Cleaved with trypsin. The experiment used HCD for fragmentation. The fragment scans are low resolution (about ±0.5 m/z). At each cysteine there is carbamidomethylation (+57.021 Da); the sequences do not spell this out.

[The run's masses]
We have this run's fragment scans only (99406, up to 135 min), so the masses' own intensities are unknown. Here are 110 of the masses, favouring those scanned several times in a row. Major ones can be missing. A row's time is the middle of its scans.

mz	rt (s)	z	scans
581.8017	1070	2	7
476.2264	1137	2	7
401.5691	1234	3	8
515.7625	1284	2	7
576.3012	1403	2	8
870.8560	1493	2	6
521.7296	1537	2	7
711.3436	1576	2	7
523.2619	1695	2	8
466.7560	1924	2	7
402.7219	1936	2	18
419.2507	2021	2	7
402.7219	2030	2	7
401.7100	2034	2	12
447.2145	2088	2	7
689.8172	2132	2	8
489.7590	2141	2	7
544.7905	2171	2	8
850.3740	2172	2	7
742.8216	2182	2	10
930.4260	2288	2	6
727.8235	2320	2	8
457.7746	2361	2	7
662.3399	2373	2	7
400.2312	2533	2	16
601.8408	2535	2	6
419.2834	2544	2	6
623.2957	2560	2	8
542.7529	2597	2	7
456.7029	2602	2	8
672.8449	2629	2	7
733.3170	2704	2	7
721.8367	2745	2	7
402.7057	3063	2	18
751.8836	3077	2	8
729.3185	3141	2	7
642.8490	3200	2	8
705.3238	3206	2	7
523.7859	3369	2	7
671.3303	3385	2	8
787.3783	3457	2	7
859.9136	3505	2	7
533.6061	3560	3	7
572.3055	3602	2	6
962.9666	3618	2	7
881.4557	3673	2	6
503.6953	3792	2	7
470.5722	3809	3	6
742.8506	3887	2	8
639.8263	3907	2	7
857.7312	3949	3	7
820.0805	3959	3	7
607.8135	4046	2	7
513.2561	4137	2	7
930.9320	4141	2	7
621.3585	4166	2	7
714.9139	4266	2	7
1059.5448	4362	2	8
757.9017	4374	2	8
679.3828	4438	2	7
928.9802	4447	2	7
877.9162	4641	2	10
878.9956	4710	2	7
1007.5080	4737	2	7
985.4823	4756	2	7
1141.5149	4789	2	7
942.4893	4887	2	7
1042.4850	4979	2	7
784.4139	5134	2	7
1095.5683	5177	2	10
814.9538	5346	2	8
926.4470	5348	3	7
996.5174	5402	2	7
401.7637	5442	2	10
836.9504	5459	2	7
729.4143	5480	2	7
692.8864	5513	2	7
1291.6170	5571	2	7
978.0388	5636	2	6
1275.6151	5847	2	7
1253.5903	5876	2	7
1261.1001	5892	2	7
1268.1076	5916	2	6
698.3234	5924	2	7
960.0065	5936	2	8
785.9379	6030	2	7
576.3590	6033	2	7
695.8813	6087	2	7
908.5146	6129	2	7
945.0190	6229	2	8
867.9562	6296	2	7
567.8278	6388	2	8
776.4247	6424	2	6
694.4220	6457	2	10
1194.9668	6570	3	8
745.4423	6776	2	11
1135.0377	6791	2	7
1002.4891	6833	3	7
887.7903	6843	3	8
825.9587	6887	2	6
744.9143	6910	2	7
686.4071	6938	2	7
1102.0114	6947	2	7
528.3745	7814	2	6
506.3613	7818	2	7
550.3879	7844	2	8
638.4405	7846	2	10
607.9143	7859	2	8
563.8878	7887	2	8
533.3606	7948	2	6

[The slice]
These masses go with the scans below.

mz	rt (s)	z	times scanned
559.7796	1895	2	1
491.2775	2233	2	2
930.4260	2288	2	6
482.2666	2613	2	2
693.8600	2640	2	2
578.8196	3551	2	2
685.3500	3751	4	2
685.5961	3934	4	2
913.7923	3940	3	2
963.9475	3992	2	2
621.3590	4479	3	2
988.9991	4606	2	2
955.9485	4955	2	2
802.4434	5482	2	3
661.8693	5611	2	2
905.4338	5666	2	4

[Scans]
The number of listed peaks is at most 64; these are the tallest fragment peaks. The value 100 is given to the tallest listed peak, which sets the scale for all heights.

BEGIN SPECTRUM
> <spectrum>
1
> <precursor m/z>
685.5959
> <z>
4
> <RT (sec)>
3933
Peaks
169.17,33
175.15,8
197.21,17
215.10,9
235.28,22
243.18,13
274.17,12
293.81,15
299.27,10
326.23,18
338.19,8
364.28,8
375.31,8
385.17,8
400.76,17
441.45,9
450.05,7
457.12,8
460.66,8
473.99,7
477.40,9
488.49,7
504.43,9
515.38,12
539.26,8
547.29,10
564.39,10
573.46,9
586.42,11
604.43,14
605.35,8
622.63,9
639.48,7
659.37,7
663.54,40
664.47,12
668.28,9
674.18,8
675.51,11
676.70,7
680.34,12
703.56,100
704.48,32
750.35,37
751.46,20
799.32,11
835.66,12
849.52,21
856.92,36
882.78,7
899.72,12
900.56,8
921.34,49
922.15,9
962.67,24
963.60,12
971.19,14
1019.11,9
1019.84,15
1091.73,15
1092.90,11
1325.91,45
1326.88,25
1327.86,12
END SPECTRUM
Assigned peaks: y1 +R = 175.15 | y5 = 564.39 | y7 +GE = 750.35 | y8 +V = 849.52 | y9 +I = 962.67 | y10 +E = 1091.73 | y12 +PH = 1325.91 | y12 2+ = 663.54 | y15 2+ +GTI = 799.32 | y17 2+ +EN[Deamidated] = 921.34 | y19 2+ +PV = 1019.11 | b5 = 604.43 | b6 +V = 703.56 | b8 +PV = 899.72 | b5-H2O = 586.42 | b8-NH3 = 882.78 | y6-H2O or a6 = 675.51 | b6 isotope = 704.48 | y7 isotope = 751.46 | b8 isotope = 900.56 | y9 isotope = 963.60 | y10 isotope = 1092.90 | y12 isotope = 1326.88
Peptide: KNM[Oxidation]ITVPVEN[Deamidated]GTIPHEIVGENSTSR (80%)

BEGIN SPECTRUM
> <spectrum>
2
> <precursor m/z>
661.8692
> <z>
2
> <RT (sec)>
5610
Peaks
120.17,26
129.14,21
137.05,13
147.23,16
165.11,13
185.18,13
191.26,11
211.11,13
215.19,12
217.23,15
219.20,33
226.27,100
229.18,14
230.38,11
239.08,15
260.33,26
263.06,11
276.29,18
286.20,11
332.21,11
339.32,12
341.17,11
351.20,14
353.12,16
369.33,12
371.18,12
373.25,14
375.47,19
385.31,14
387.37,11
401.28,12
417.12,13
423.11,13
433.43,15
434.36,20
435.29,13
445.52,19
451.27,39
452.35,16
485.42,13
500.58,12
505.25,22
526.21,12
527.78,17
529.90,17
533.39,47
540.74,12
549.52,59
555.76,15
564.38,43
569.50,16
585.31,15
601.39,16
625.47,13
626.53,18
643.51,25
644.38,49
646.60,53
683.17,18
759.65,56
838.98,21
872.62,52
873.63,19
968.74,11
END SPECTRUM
Assigned peaks: y1 +K = 147.23 | y2 +L = 260.33 | y3 +D = 375.47 | y5 +GT = 533.39 | y6 +L = 646.60 | y7 +I = 759.65 | y8 +L = 872.62 | y10 2+ +PQ = 549.52 | b2 +[Gln->pyro-Glu]-QN = 226.27 | b4 +PQ = 451.27 | b5 +L = 564.38 | y1-H2O = 129.14 | b4-H2O = 433.43 | b4-NH3 = 434.36 | b4 isotope = 452.35 | y8 isotope = 873.63
Peptide: [Gln->pyro-Glu]-QNPQLILGTDLK (99%)

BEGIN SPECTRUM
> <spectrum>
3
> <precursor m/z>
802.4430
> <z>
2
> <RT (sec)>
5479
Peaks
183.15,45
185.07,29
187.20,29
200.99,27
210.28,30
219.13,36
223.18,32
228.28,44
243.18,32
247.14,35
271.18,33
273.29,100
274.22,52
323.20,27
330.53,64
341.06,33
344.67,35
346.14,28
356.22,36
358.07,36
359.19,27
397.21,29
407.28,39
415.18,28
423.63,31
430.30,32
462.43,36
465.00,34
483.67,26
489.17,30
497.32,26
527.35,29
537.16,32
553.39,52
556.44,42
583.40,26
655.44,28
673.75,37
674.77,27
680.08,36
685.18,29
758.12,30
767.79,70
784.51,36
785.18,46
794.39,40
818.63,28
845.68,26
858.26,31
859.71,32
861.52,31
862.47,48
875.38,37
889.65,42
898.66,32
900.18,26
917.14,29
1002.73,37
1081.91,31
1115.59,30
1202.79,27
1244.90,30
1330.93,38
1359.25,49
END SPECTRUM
Assigned peaks: y4 = 489.17 | b5 = 556.44 | b6 +V = 655.44 | b7 +Y = 818.63 | b8 +A = 889.65 | b9 +L = 1002.73 | b10 +I = 1115.59 | a2 or y2-H2O = 228.28 | p-NH3 2+ = 794.39
Peptide: RVDNAVYALINEVK (99%)

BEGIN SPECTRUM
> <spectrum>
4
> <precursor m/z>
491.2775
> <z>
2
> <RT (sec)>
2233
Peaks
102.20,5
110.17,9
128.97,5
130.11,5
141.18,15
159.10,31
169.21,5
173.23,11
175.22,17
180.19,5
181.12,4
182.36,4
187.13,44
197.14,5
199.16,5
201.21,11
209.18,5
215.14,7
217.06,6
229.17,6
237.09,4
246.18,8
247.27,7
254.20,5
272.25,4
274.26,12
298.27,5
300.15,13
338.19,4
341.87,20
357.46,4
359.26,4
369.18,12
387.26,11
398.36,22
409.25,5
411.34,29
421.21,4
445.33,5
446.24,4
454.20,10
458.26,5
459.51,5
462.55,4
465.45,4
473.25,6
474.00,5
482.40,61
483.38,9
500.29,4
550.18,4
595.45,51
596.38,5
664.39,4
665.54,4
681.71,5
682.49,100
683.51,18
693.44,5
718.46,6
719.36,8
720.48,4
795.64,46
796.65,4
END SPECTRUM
Assigned peaks: y1 +R = 175.22 | y2 +V = 274.26 | y3 +H = 411.34 | y5 +LA = 595.45 | y5 2+ = 298.27 | y6 +S = 682.49 | y6 2+ = 341.87 | y7 +L = 795.64 | y7 2+ = 398.36 | b2 +GE = 187.13 | b3 +L = 300.15 | b4 +S = 387.26 | b5 +L = 500.29 | y6-H2O = 664.39 | b2-H2O = 169.21 | b4-H2O = 369.18 | a2 = 159.10 | a3 = 272.25 | a4 = 359.26 | Imm-H = 110.17 | y5 isotope = 596.38 | y6 isotope = 683.51 | y7 isotope = 796.65
Peptide: GELSLAHVR (99%)

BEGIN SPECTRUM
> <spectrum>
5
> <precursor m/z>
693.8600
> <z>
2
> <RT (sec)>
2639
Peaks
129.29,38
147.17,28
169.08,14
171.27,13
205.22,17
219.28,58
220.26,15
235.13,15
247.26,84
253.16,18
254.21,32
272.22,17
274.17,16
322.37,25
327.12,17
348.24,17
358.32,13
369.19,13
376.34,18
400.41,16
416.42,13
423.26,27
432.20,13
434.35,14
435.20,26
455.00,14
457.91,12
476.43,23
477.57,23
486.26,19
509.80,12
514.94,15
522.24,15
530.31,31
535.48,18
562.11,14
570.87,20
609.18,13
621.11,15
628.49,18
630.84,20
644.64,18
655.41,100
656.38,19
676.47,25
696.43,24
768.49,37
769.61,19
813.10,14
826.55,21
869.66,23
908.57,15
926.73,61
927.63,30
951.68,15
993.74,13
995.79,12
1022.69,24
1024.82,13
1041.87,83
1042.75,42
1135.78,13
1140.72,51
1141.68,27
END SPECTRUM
Assigned peaks: y7 = 655.41 | y8 +L = 768.49 | y9 +T = 869.66 | y10 +G = 926.73 | y11 +D = 1041.87 | y12 +V = 1140.72 | y13 2+ +F = 644.64 | b2 +VF = 247.26 | y10-H2O = 908.57 | a2 = 219.28 | y7 isotope = 656.38 | y8 isotope = 769.61 | y10 isotope = 927.63 | y11 isotope = 1042.75 | y12 isotope = 1141.68
Peptide: VFVDGTLGGAGHTR (99%)

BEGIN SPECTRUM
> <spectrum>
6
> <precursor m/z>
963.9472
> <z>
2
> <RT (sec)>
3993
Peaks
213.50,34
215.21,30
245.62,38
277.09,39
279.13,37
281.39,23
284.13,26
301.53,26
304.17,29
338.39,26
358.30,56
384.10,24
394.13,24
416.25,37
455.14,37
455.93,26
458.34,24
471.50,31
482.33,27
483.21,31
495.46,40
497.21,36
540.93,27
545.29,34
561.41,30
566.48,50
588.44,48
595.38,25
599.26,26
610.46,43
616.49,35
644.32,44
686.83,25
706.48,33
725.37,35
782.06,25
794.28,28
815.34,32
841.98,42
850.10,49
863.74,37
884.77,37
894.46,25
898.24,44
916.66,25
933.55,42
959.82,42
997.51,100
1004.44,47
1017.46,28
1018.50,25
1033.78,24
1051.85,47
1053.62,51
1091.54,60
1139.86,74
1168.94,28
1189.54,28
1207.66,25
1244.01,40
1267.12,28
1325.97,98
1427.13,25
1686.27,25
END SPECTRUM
Assigned peaks: y2 +YR = 338.39 | y4 +QE = 595.38 | y8 = 997.51 | y10 +AA = 1139.86 | y12 +DA = 1325.97 | y13 +T = 1427.13 | b13-NH3 = 1168.94
Peptide: ATEAQTDAAAAALM[Oxidation]QEYR (90%)

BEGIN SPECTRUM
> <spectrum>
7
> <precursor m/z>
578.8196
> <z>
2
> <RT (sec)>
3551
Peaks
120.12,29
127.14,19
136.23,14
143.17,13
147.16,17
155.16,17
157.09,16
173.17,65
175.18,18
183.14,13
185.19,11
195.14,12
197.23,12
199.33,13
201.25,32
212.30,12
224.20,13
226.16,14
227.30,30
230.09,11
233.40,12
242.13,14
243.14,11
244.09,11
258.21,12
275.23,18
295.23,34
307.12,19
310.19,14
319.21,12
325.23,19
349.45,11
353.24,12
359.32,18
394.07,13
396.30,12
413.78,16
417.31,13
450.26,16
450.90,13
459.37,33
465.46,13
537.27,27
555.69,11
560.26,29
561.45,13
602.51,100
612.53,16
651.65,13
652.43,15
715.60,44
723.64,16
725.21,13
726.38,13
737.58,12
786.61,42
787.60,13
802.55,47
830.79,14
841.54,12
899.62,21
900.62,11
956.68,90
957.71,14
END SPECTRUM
Assigned peaks: y1 +R = 175.18 | y3 +AI = 359.32 | y6 +GAD = 602.51 | y7 +L = 715.60 | y8 +S = 802.55 | y9 +P = 899.62 | y10 +G = 956.68 | b2 +SI = 201.25 | b3 +G = 258.21 | b7 = 612.53 | b2-H2O = 183.14 | a2 = 173.17 | y9 isotope = 900.62 | y10 isotope = 957.71
Peptide: SIGPSLGADAIR (99%)

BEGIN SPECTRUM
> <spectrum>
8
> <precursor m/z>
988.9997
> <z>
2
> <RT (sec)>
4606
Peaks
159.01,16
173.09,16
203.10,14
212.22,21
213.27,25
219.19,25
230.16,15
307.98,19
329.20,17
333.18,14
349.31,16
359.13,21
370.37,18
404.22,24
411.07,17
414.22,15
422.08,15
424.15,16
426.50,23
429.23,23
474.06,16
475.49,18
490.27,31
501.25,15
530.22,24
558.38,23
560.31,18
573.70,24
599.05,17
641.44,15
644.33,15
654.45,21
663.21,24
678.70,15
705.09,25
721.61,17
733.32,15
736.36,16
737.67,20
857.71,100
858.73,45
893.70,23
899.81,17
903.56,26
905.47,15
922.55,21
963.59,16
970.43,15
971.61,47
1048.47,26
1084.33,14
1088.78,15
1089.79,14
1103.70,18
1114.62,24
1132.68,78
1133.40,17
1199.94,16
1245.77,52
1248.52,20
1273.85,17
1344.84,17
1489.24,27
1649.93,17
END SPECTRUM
Assigned peaks: y5 = 560.31 | y8 +PEA = 857.71 | y9 +N = 971.61 | b3 +AGT = 230.16 | b4 +V = 329.20 | b9 = 893.70 | y3-H2O = 370.37 | b3-H2O = 212.22 | b5-H2O = 426.50 | b11-NH3 = 1103.70 | y8 isotope = 858.73
Peptide: AGTVDFTSNLNPEATAQIK (90%)

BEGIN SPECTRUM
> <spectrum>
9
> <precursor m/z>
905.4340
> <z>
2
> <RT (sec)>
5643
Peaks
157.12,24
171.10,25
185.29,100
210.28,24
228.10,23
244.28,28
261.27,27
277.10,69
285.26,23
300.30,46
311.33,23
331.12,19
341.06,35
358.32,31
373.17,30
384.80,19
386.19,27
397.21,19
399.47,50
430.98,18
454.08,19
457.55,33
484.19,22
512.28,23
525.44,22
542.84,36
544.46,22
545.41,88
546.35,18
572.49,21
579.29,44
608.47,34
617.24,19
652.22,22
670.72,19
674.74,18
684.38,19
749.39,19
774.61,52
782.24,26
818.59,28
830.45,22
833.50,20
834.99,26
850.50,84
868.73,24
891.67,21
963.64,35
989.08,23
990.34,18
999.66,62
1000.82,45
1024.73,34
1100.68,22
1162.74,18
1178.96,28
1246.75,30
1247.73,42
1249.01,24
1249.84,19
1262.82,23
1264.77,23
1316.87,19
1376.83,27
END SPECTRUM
Assigned peaks: no assignments
Peptide: unknown

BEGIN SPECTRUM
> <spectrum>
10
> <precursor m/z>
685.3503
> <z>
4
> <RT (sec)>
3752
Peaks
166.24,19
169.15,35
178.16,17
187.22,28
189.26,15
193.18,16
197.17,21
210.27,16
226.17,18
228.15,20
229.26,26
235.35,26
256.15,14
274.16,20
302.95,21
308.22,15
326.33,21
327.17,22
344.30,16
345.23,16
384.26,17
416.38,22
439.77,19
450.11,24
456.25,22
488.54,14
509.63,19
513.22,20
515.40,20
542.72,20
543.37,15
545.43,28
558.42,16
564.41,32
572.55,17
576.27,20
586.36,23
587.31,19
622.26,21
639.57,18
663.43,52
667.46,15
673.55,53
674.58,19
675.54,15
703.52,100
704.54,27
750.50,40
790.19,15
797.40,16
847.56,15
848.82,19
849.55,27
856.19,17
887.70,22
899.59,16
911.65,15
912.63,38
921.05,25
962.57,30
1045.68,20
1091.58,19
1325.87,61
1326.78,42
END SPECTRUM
Assigned peaks: y5 = 564.41 | y7 +GE = 750.50 | y8 +V = 849.55 | y9 +I = 962.57 | y10 +E = 1091.58 | y12 +PH = 1325.87 | y12 2+ = 663.43 | y16 2+ = 856.19 | b5 2+ = 302.95 | b6 +V = 703.52 | b8 +PV = 899.59 | y15-H2O 2+ = 790.19 | b6 isotope = 704.54 | y12 isotope = 1326.78
Peptide: KNM[Oxidation]ITVPVENGTIPHEIVGENSTSR (90%)

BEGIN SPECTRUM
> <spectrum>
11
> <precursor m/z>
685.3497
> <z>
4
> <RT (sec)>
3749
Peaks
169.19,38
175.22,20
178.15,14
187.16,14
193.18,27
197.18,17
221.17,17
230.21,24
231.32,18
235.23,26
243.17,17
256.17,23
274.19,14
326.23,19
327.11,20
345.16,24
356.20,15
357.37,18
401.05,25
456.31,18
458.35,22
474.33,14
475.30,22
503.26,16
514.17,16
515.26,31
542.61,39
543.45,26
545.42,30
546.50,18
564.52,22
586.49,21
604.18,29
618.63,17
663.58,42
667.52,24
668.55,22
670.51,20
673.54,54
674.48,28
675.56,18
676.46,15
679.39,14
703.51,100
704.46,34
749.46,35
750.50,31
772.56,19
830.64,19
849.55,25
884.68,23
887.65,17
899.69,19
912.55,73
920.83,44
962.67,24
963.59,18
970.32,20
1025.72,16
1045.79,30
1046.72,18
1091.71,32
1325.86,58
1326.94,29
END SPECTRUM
The same precursor as scan 10 and at about the same time. Shared peaks include scan 10's b8, y5, y7, y8, y9, y10, y12 and y12 2+.
Assigned peaks: y1 +R = 175.22 | y5 = 564.52 | y7 +GE = 750.50 | y8 +V = 849.55 | y9 +I = 962.67 | y10 +E = 1091.71 | y12 +PH = 1325.86 | y12 2+ = 663.58 | y17 2+ = 920.83 | y18 2+ +V = 970.32 | b4 = 503.26 | b6 +TV = 703.51 | b7 2+ +P = 401.05 | b8 +V = 899.69 | b9 2+ +E = 515.26 | b5-H2O = 586.49 | a7 = 772.56 | b6 isotope = 704.46 | y9 isotope = 963.59 | y12 isotope = 1326.94
Peptide: KNM[Oxidation]ITVPVENGTIPHEIVGENSTSR (99%)

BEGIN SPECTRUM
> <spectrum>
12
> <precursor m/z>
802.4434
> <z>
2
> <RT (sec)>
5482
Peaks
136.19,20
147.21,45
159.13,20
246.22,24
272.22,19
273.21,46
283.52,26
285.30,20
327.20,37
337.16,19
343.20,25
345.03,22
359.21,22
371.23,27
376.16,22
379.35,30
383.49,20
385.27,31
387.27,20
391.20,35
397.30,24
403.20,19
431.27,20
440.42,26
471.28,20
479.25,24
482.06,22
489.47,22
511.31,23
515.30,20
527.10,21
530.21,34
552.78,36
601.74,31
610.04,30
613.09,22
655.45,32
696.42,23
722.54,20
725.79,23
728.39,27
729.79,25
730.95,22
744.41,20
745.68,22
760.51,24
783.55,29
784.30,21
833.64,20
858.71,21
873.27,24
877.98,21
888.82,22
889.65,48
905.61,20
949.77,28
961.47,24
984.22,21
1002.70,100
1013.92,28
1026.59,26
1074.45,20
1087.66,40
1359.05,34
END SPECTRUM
The same precursor as scan 3 and at about the same time. The peaks in common include that scan's b6, b8, b9 and y4.
Assigned peaks: y1 +K = 147.21 | y2 +V = 246.22 | y4 +NE = 489.47 | y8 = 949.77 | b3 +RVD = 371.23 | b6 +NAV = 655.45 | b8 +YA = 889.65 | b9 +L = 1002.70 | b12 +INE = 1359.05 | a3 = 343.20 | Imm-Y = 136.19
Peptide: RVDNAVYALINEVK (95%)

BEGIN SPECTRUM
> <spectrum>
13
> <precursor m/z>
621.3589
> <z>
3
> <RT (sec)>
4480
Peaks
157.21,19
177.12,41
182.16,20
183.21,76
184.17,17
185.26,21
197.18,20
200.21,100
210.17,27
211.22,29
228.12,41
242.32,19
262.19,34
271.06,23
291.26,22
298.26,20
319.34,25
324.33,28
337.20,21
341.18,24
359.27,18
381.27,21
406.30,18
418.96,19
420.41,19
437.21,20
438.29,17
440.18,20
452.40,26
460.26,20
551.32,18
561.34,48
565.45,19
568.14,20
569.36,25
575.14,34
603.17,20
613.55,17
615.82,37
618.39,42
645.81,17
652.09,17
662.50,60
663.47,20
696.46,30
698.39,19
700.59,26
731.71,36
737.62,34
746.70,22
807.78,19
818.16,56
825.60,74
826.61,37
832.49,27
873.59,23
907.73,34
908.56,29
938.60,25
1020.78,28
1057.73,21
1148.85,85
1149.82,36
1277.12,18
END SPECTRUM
Assigned peaks: y4 = 460.26 | y5 +T = 561.34 | y6 +T = 662.50 | y7 +Y = 825.60 | y8 +L = 938.60 | y10 +PL = 1148.85 | y10 2+ = 575.14 | y15 2+ = 818.16 | b2 +QV = 228.12 | b8 2+ = 406.30 | b14 2+ = 737.62 | b2-H2O = 210.17 | b2-NH3 = 211.22 | b6-NH3 = 569.36 | b7-H2O = 696.46 | a2 = 200.21 | p-H2O 3+ = 615.82 | y6 isotope = 663.47 | y7 isotope = 826.61 | y10 isotope = 1149.82
Peptide: QVGSTIKPLLYTTALEK (99%)

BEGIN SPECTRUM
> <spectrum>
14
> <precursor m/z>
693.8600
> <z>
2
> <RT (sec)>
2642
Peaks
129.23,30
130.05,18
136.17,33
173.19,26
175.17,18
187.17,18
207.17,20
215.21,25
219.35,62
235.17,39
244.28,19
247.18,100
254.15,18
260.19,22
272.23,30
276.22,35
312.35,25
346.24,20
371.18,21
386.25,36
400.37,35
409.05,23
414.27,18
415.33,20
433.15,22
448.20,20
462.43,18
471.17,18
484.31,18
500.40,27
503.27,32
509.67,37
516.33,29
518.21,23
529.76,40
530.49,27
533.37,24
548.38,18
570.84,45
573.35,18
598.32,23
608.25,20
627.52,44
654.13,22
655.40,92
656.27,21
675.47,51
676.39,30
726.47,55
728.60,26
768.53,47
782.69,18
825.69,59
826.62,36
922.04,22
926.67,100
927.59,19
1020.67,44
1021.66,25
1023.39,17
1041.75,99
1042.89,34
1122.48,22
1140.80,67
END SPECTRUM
The same precursor as scan 5 and at about the same time. Recurring here: scan 5's b2, y7, y8, y10, y11 and y12.
Assigned peaks: y1 +R = 175.17 | y2 +T = 276.22 | y6 = 598.32 | y7 +G = 655.40 | y8 +L = 768.53 | y10 +GT = 926.67 | y11 +D = 1041.75 | y12 +V = 1140.80 | y12 2+ = 570.84 | b2 +VF = 247.18 | b3 +V = 346.24 | b5 +DG = 518.21 | b5-H2O = 500.40 | a2 = 219.35 | y7 isotope = 656.27 | y10 isotope = 927.59 | y11 isotope = 1042.89
Peptide: VFVDGTLGGAGHTR (99%)

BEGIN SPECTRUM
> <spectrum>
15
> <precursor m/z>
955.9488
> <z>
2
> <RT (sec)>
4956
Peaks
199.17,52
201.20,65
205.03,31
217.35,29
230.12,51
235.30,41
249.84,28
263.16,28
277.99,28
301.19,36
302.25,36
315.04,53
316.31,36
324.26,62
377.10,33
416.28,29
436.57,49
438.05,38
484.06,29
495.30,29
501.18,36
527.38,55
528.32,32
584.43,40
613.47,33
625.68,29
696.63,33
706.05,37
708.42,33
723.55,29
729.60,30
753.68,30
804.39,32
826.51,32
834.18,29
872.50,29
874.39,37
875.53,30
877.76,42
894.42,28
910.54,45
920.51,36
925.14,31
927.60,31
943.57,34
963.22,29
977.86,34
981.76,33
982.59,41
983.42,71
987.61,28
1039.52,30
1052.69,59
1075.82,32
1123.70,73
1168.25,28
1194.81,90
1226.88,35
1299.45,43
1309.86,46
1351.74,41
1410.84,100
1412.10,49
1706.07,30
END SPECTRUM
Compared with scan 6, this peptide measures about 16.00 Da lighter. Moved by the same mass: scan 6's y8 to 981.76, y10 to 1123.70, y12 to 1309.86, y13 to 1410.84.
Assigned peaks: y7 = 910.54 | y8 +A = 981.76 | y9 +A = 1052.69 | y10 +A = 1123.70 | y11 +A = 1194.81 | y12 +D = 1309.86 | y13 +T = 1410.84 | y13 2+ = 706.05 | y17 2+ = 920.51 | b3 +ATE = 302.25 | b6-H2O = 584.43
Peptide: ATEAQTDAAAAALMQEYR (99%)

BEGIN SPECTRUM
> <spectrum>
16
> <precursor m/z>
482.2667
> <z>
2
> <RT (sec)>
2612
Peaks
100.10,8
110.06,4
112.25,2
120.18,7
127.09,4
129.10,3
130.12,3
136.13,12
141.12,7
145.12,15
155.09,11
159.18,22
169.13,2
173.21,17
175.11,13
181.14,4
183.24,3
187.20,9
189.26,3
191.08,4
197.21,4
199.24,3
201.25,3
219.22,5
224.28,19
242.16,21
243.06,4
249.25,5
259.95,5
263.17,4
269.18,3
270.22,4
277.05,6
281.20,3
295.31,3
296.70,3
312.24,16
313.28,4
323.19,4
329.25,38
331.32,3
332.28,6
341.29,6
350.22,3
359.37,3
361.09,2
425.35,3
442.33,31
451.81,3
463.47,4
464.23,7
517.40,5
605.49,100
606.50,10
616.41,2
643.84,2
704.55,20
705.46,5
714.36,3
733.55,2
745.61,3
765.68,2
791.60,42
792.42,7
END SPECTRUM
Assigned peaks: y1 +R = 175.11 | y3 +PG = 329.25 | y4 +L = 442.33 | y5 +Y = 605.49 | y6 +V = 704.55 | y7 +S = 791.60 | b2 +AT = 173.21 | b4 +SV = 359.37 | y3-NH3 = 312.24 | y4-NH3 = 425.35 | b2-H2O = 155.09 | b3-H2O = 242.16 | b4-H2O = 341.29 | a2 = 145.12 | a4 = 331.32 | Imm-Y = 136.13 | y5 isotope = 606.50 | y6 isotope = 705.46 | y7 isotope = 792.42
Peptide: ATSVYLPGR (99%)

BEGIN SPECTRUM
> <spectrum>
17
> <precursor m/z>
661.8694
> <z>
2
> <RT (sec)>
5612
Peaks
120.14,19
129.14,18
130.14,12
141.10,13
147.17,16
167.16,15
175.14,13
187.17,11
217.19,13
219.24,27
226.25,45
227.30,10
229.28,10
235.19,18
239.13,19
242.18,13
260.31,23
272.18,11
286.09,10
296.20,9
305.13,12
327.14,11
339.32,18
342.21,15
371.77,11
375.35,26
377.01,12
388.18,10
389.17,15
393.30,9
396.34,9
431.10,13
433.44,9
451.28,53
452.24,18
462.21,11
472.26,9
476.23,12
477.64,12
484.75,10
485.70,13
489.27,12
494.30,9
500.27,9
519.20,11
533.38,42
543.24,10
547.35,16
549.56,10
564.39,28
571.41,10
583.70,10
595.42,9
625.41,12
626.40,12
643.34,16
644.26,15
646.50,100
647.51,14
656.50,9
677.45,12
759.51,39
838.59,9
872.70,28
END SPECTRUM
The same precursor as scan 2 and at about the same time. Recurring here: scan 2's y1, y2, y3, y5, y6, y7, y8 and y10 2+.
Assigned peaks: y1 +K = 147.17 | y2 +L = 260.31 | y3 +D = 375.35 | y4 +T = 476.23 | y5 +G = 533.38 | y6 +L = 646.50 | y7 +I = 759.51 | y8 +L = 872.70 | y10 2+ +PQ = 549.56 | b2 +[Gln->pyro-Glu]-QN = 226.25 | b4 +PQ = 451.28 | b5 +L = 564.39 | b6 +I = 677.45 | b5-NH3 = 547.35 | b4 isotope = 452.24 | y6 isotope = 647.51
Peptide: [Gln->pyro-Glu]-QNPQLILGTDLK (99%)

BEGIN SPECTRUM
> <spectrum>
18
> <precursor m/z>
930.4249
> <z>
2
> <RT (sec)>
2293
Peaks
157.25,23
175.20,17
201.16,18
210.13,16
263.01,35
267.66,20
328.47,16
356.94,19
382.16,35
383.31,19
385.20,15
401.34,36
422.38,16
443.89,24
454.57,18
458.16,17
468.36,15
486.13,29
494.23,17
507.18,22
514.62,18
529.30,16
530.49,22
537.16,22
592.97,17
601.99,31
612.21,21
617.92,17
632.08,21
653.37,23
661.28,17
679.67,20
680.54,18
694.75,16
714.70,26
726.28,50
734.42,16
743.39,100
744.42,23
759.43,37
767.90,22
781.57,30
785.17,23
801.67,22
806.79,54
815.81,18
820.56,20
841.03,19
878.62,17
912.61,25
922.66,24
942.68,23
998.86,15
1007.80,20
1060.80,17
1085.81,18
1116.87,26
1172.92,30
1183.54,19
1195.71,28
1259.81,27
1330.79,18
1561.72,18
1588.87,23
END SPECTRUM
Assigned peaks: y1 +R = 175.20 | y6 = 743.39 | y8 +QA = 942.68 | y10 +N[Deamidated]D = 1172.92 | y11 +S = 1259.81 | y12 +A = 1330.79 | b4 = 401.34 | b5 +E = 530.49 | b15 = 1588.87 | a2 or y1-H2O = 157.25 | y4-H2O or y9 2+ = 529.30 | y6 isotope = 744.42
Peptide: LAESEASN[Deamidated]DQAPVQM[Oxidation]PR (90%)

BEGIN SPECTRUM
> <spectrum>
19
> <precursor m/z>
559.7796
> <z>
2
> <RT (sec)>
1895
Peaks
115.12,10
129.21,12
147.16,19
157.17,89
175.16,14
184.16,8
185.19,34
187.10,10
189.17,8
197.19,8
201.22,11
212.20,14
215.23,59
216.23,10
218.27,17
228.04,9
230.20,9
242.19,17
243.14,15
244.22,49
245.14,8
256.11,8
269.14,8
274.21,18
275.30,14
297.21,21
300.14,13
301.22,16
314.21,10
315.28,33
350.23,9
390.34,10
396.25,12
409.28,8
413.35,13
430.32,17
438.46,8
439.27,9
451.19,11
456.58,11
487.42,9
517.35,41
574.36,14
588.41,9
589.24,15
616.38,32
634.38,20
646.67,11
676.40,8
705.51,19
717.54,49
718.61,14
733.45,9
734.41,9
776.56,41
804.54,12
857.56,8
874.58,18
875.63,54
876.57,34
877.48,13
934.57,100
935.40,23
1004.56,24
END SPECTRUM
Assigned peaks: y1 +K = 147.16 | y2 +P = 244.22 | y3 +A = 315.28 | y4 +D = 430.32 | y5 +S = 517.35 | y6 +V = 616.38 | y7 +T = 717.54 | y8 +C = 877.48 | y8 2+ = 439.27 | y9 +G = 934.57 | b2 +AL = 185.19 | b3 +G = 242.19 | b8 = 804.54 | y1-H2O = 129.21 | y3-H2O = 297.21 | a2 = 157.17 | a6 = 574.36 | y7 isotope = 718.61 | y9 isotope = 935.40
Peptide: ALGCTVSDAPK (99%)

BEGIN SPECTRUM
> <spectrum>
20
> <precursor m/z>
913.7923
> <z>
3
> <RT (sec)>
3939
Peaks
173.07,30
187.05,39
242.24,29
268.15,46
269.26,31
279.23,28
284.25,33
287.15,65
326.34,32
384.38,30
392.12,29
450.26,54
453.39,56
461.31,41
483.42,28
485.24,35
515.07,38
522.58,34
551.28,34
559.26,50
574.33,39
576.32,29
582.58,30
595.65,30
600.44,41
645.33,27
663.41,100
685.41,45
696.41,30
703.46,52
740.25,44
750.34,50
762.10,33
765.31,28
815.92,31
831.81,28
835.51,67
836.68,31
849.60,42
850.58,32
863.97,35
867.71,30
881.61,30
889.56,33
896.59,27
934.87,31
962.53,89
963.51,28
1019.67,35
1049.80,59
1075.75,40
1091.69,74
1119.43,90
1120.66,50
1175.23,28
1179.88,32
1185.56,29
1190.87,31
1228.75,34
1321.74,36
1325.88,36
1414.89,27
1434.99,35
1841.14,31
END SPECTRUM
Relative to scan 10, this peptide measures about 0.98 Da heavier. The peaks in common include scan 10's b6, y7, y8, y9, y10, y12 and y12 2+.
Assigned peaks: y4 = 450.26 | y7 +GEN = 750.34 | y8 +V = 849.60 | y9 +I = 962.53 | y10 +E = 1091.69 | y11 +H = 1228.75 | y12 +P = 1325.88 | y12 2+ = 663.41 | y17 = 1841.14 | y21 2+ = 1119.43 | b6 = 703.46 | b9 2+ +PVE = 515.07 | b13 = 1414.89 | b16 2+ +PHE = 889.56 | b6-H2O = 685.41 | b8-H2O = 881.61 | a5 = 576.32 | y9 isotope = 963.51
Peptide: KNM[Oxidation]ITVPVEN[Deamidated]GTIPHEIVGENSTSR (80%)

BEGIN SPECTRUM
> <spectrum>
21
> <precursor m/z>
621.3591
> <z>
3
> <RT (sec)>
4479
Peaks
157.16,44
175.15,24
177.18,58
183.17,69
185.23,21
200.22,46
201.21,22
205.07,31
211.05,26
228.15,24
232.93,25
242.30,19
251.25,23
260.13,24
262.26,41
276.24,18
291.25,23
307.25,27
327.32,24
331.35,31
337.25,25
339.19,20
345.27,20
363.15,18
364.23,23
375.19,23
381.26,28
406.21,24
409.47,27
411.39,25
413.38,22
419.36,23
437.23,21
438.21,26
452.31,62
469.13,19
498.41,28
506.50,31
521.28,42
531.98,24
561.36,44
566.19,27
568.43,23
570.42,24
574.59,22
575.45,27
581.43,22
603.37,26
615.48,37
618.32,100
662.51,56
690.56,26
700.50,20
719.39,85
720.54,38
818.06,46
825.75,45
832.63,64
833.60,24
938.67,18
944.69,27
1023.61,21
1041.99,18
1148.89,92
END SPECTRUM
Same precursor as scan 13 and at about the same time. The peaks in common include scan 13's b2, y5, y6, y7, y8, y10 and y15 2+.
Assigned peaks: y2 +EK = 276.24 | y5 +TAL = 561.36 | y6 +T = 662.51 | y7 +Y = 825.75 | y7 2+ = 413.38 | y8 +L = 938.67 | y10 +PL = 1148.89 | y15 2+ = 818.06 | b2 +QV = 228.15 | b6-H2O = 568.43 | a2 = 200.22 | p-H2O 3+ = 615.48
Peptide: QVGSTIKPLLYTTALEK (98%)

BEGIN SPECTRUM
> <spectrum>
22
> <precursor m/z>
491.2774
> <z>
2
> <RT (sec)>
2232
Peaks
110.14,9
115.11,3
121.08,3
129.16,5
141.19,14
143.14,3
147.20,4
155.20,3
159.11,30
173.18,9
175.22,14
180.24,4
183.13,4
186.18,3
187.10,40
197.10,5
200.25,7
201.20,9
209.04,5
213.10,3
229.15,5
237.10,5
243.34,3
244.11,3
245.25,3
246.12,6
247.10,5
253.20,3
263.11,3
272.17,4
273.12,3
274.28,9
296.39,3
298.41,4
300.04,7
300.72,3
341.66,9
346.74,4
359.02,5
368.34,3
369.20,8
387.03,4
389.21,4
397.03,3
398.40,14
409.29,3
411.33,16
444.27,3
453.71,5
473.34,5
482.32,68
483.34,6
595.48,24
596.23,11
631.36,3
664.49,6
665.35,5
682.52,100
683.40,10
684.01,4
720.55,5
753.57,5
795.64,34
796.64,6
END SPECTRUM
Same precursor as scan 4 and at about the same time. The peaks in common include that scan's y1, y2, y3, y5, y6, y6 2+, y7 and y7 2+.
Assigned peaks: y1 +R = 175.22 | y2 +V = 274.28 | y3 +H = 411.33 | y5 +LA = 595.48 | y6 +S = 682.52 | y6 2+ = 341.66 | y7 +L = 795.64 | y7 2+ = 398.40 | b2 +GE = 187.10 | y6-H2O = 664.49 | b4-H2O = 369.20 | a2 = 159.11 | a3 = 272.17 | Imm-H = 110.14 | y6 isotope = 683.40 | y7 isotope = 796.64
Peptide: GELSLAHVR (99%)

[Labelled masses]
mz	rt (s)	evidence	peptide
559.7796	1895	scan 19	ALGCTVSDAPK
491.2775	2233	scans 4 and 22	GELSLAHVR
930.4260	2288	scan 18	LAESEASN[Deamidated]DQAPVQM[Oxidation]PR
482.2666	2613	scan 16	ATSVYLPGR
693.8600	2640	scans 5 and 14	VFVDGTLGGAGHTR
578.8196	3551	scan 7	SIGPSLGADAIR
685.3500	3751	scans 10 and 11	KNM[Oxidation]ITVPVENGTIPHEIVGENSTSR
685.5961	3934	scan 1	KNM[Oxidation]ITVPVEN[Deamidated]GTIPHEIVGENSTSR (uncertain)
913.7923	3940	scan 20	KNM[Oxidation]ITVPVEN[Deamidated]GTIPHEIVGENSTSR (uncertain)
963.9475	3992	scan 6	ATEAQTDAAAAALM[Oxidation]QEYR
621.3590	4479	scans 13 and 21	QVGSTIKPLLYTTALEK
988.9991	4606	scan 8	AGTVDFTSNLNPEATAQIK
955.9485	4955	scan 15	ATEAQTDAAAAALMQEYR
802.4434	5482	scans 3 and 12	RVDNAVYALINEVK
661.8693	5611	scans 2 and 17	[Gln->pyro-Glu]-QNPQLILGTDLK
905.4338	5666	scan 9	not assigned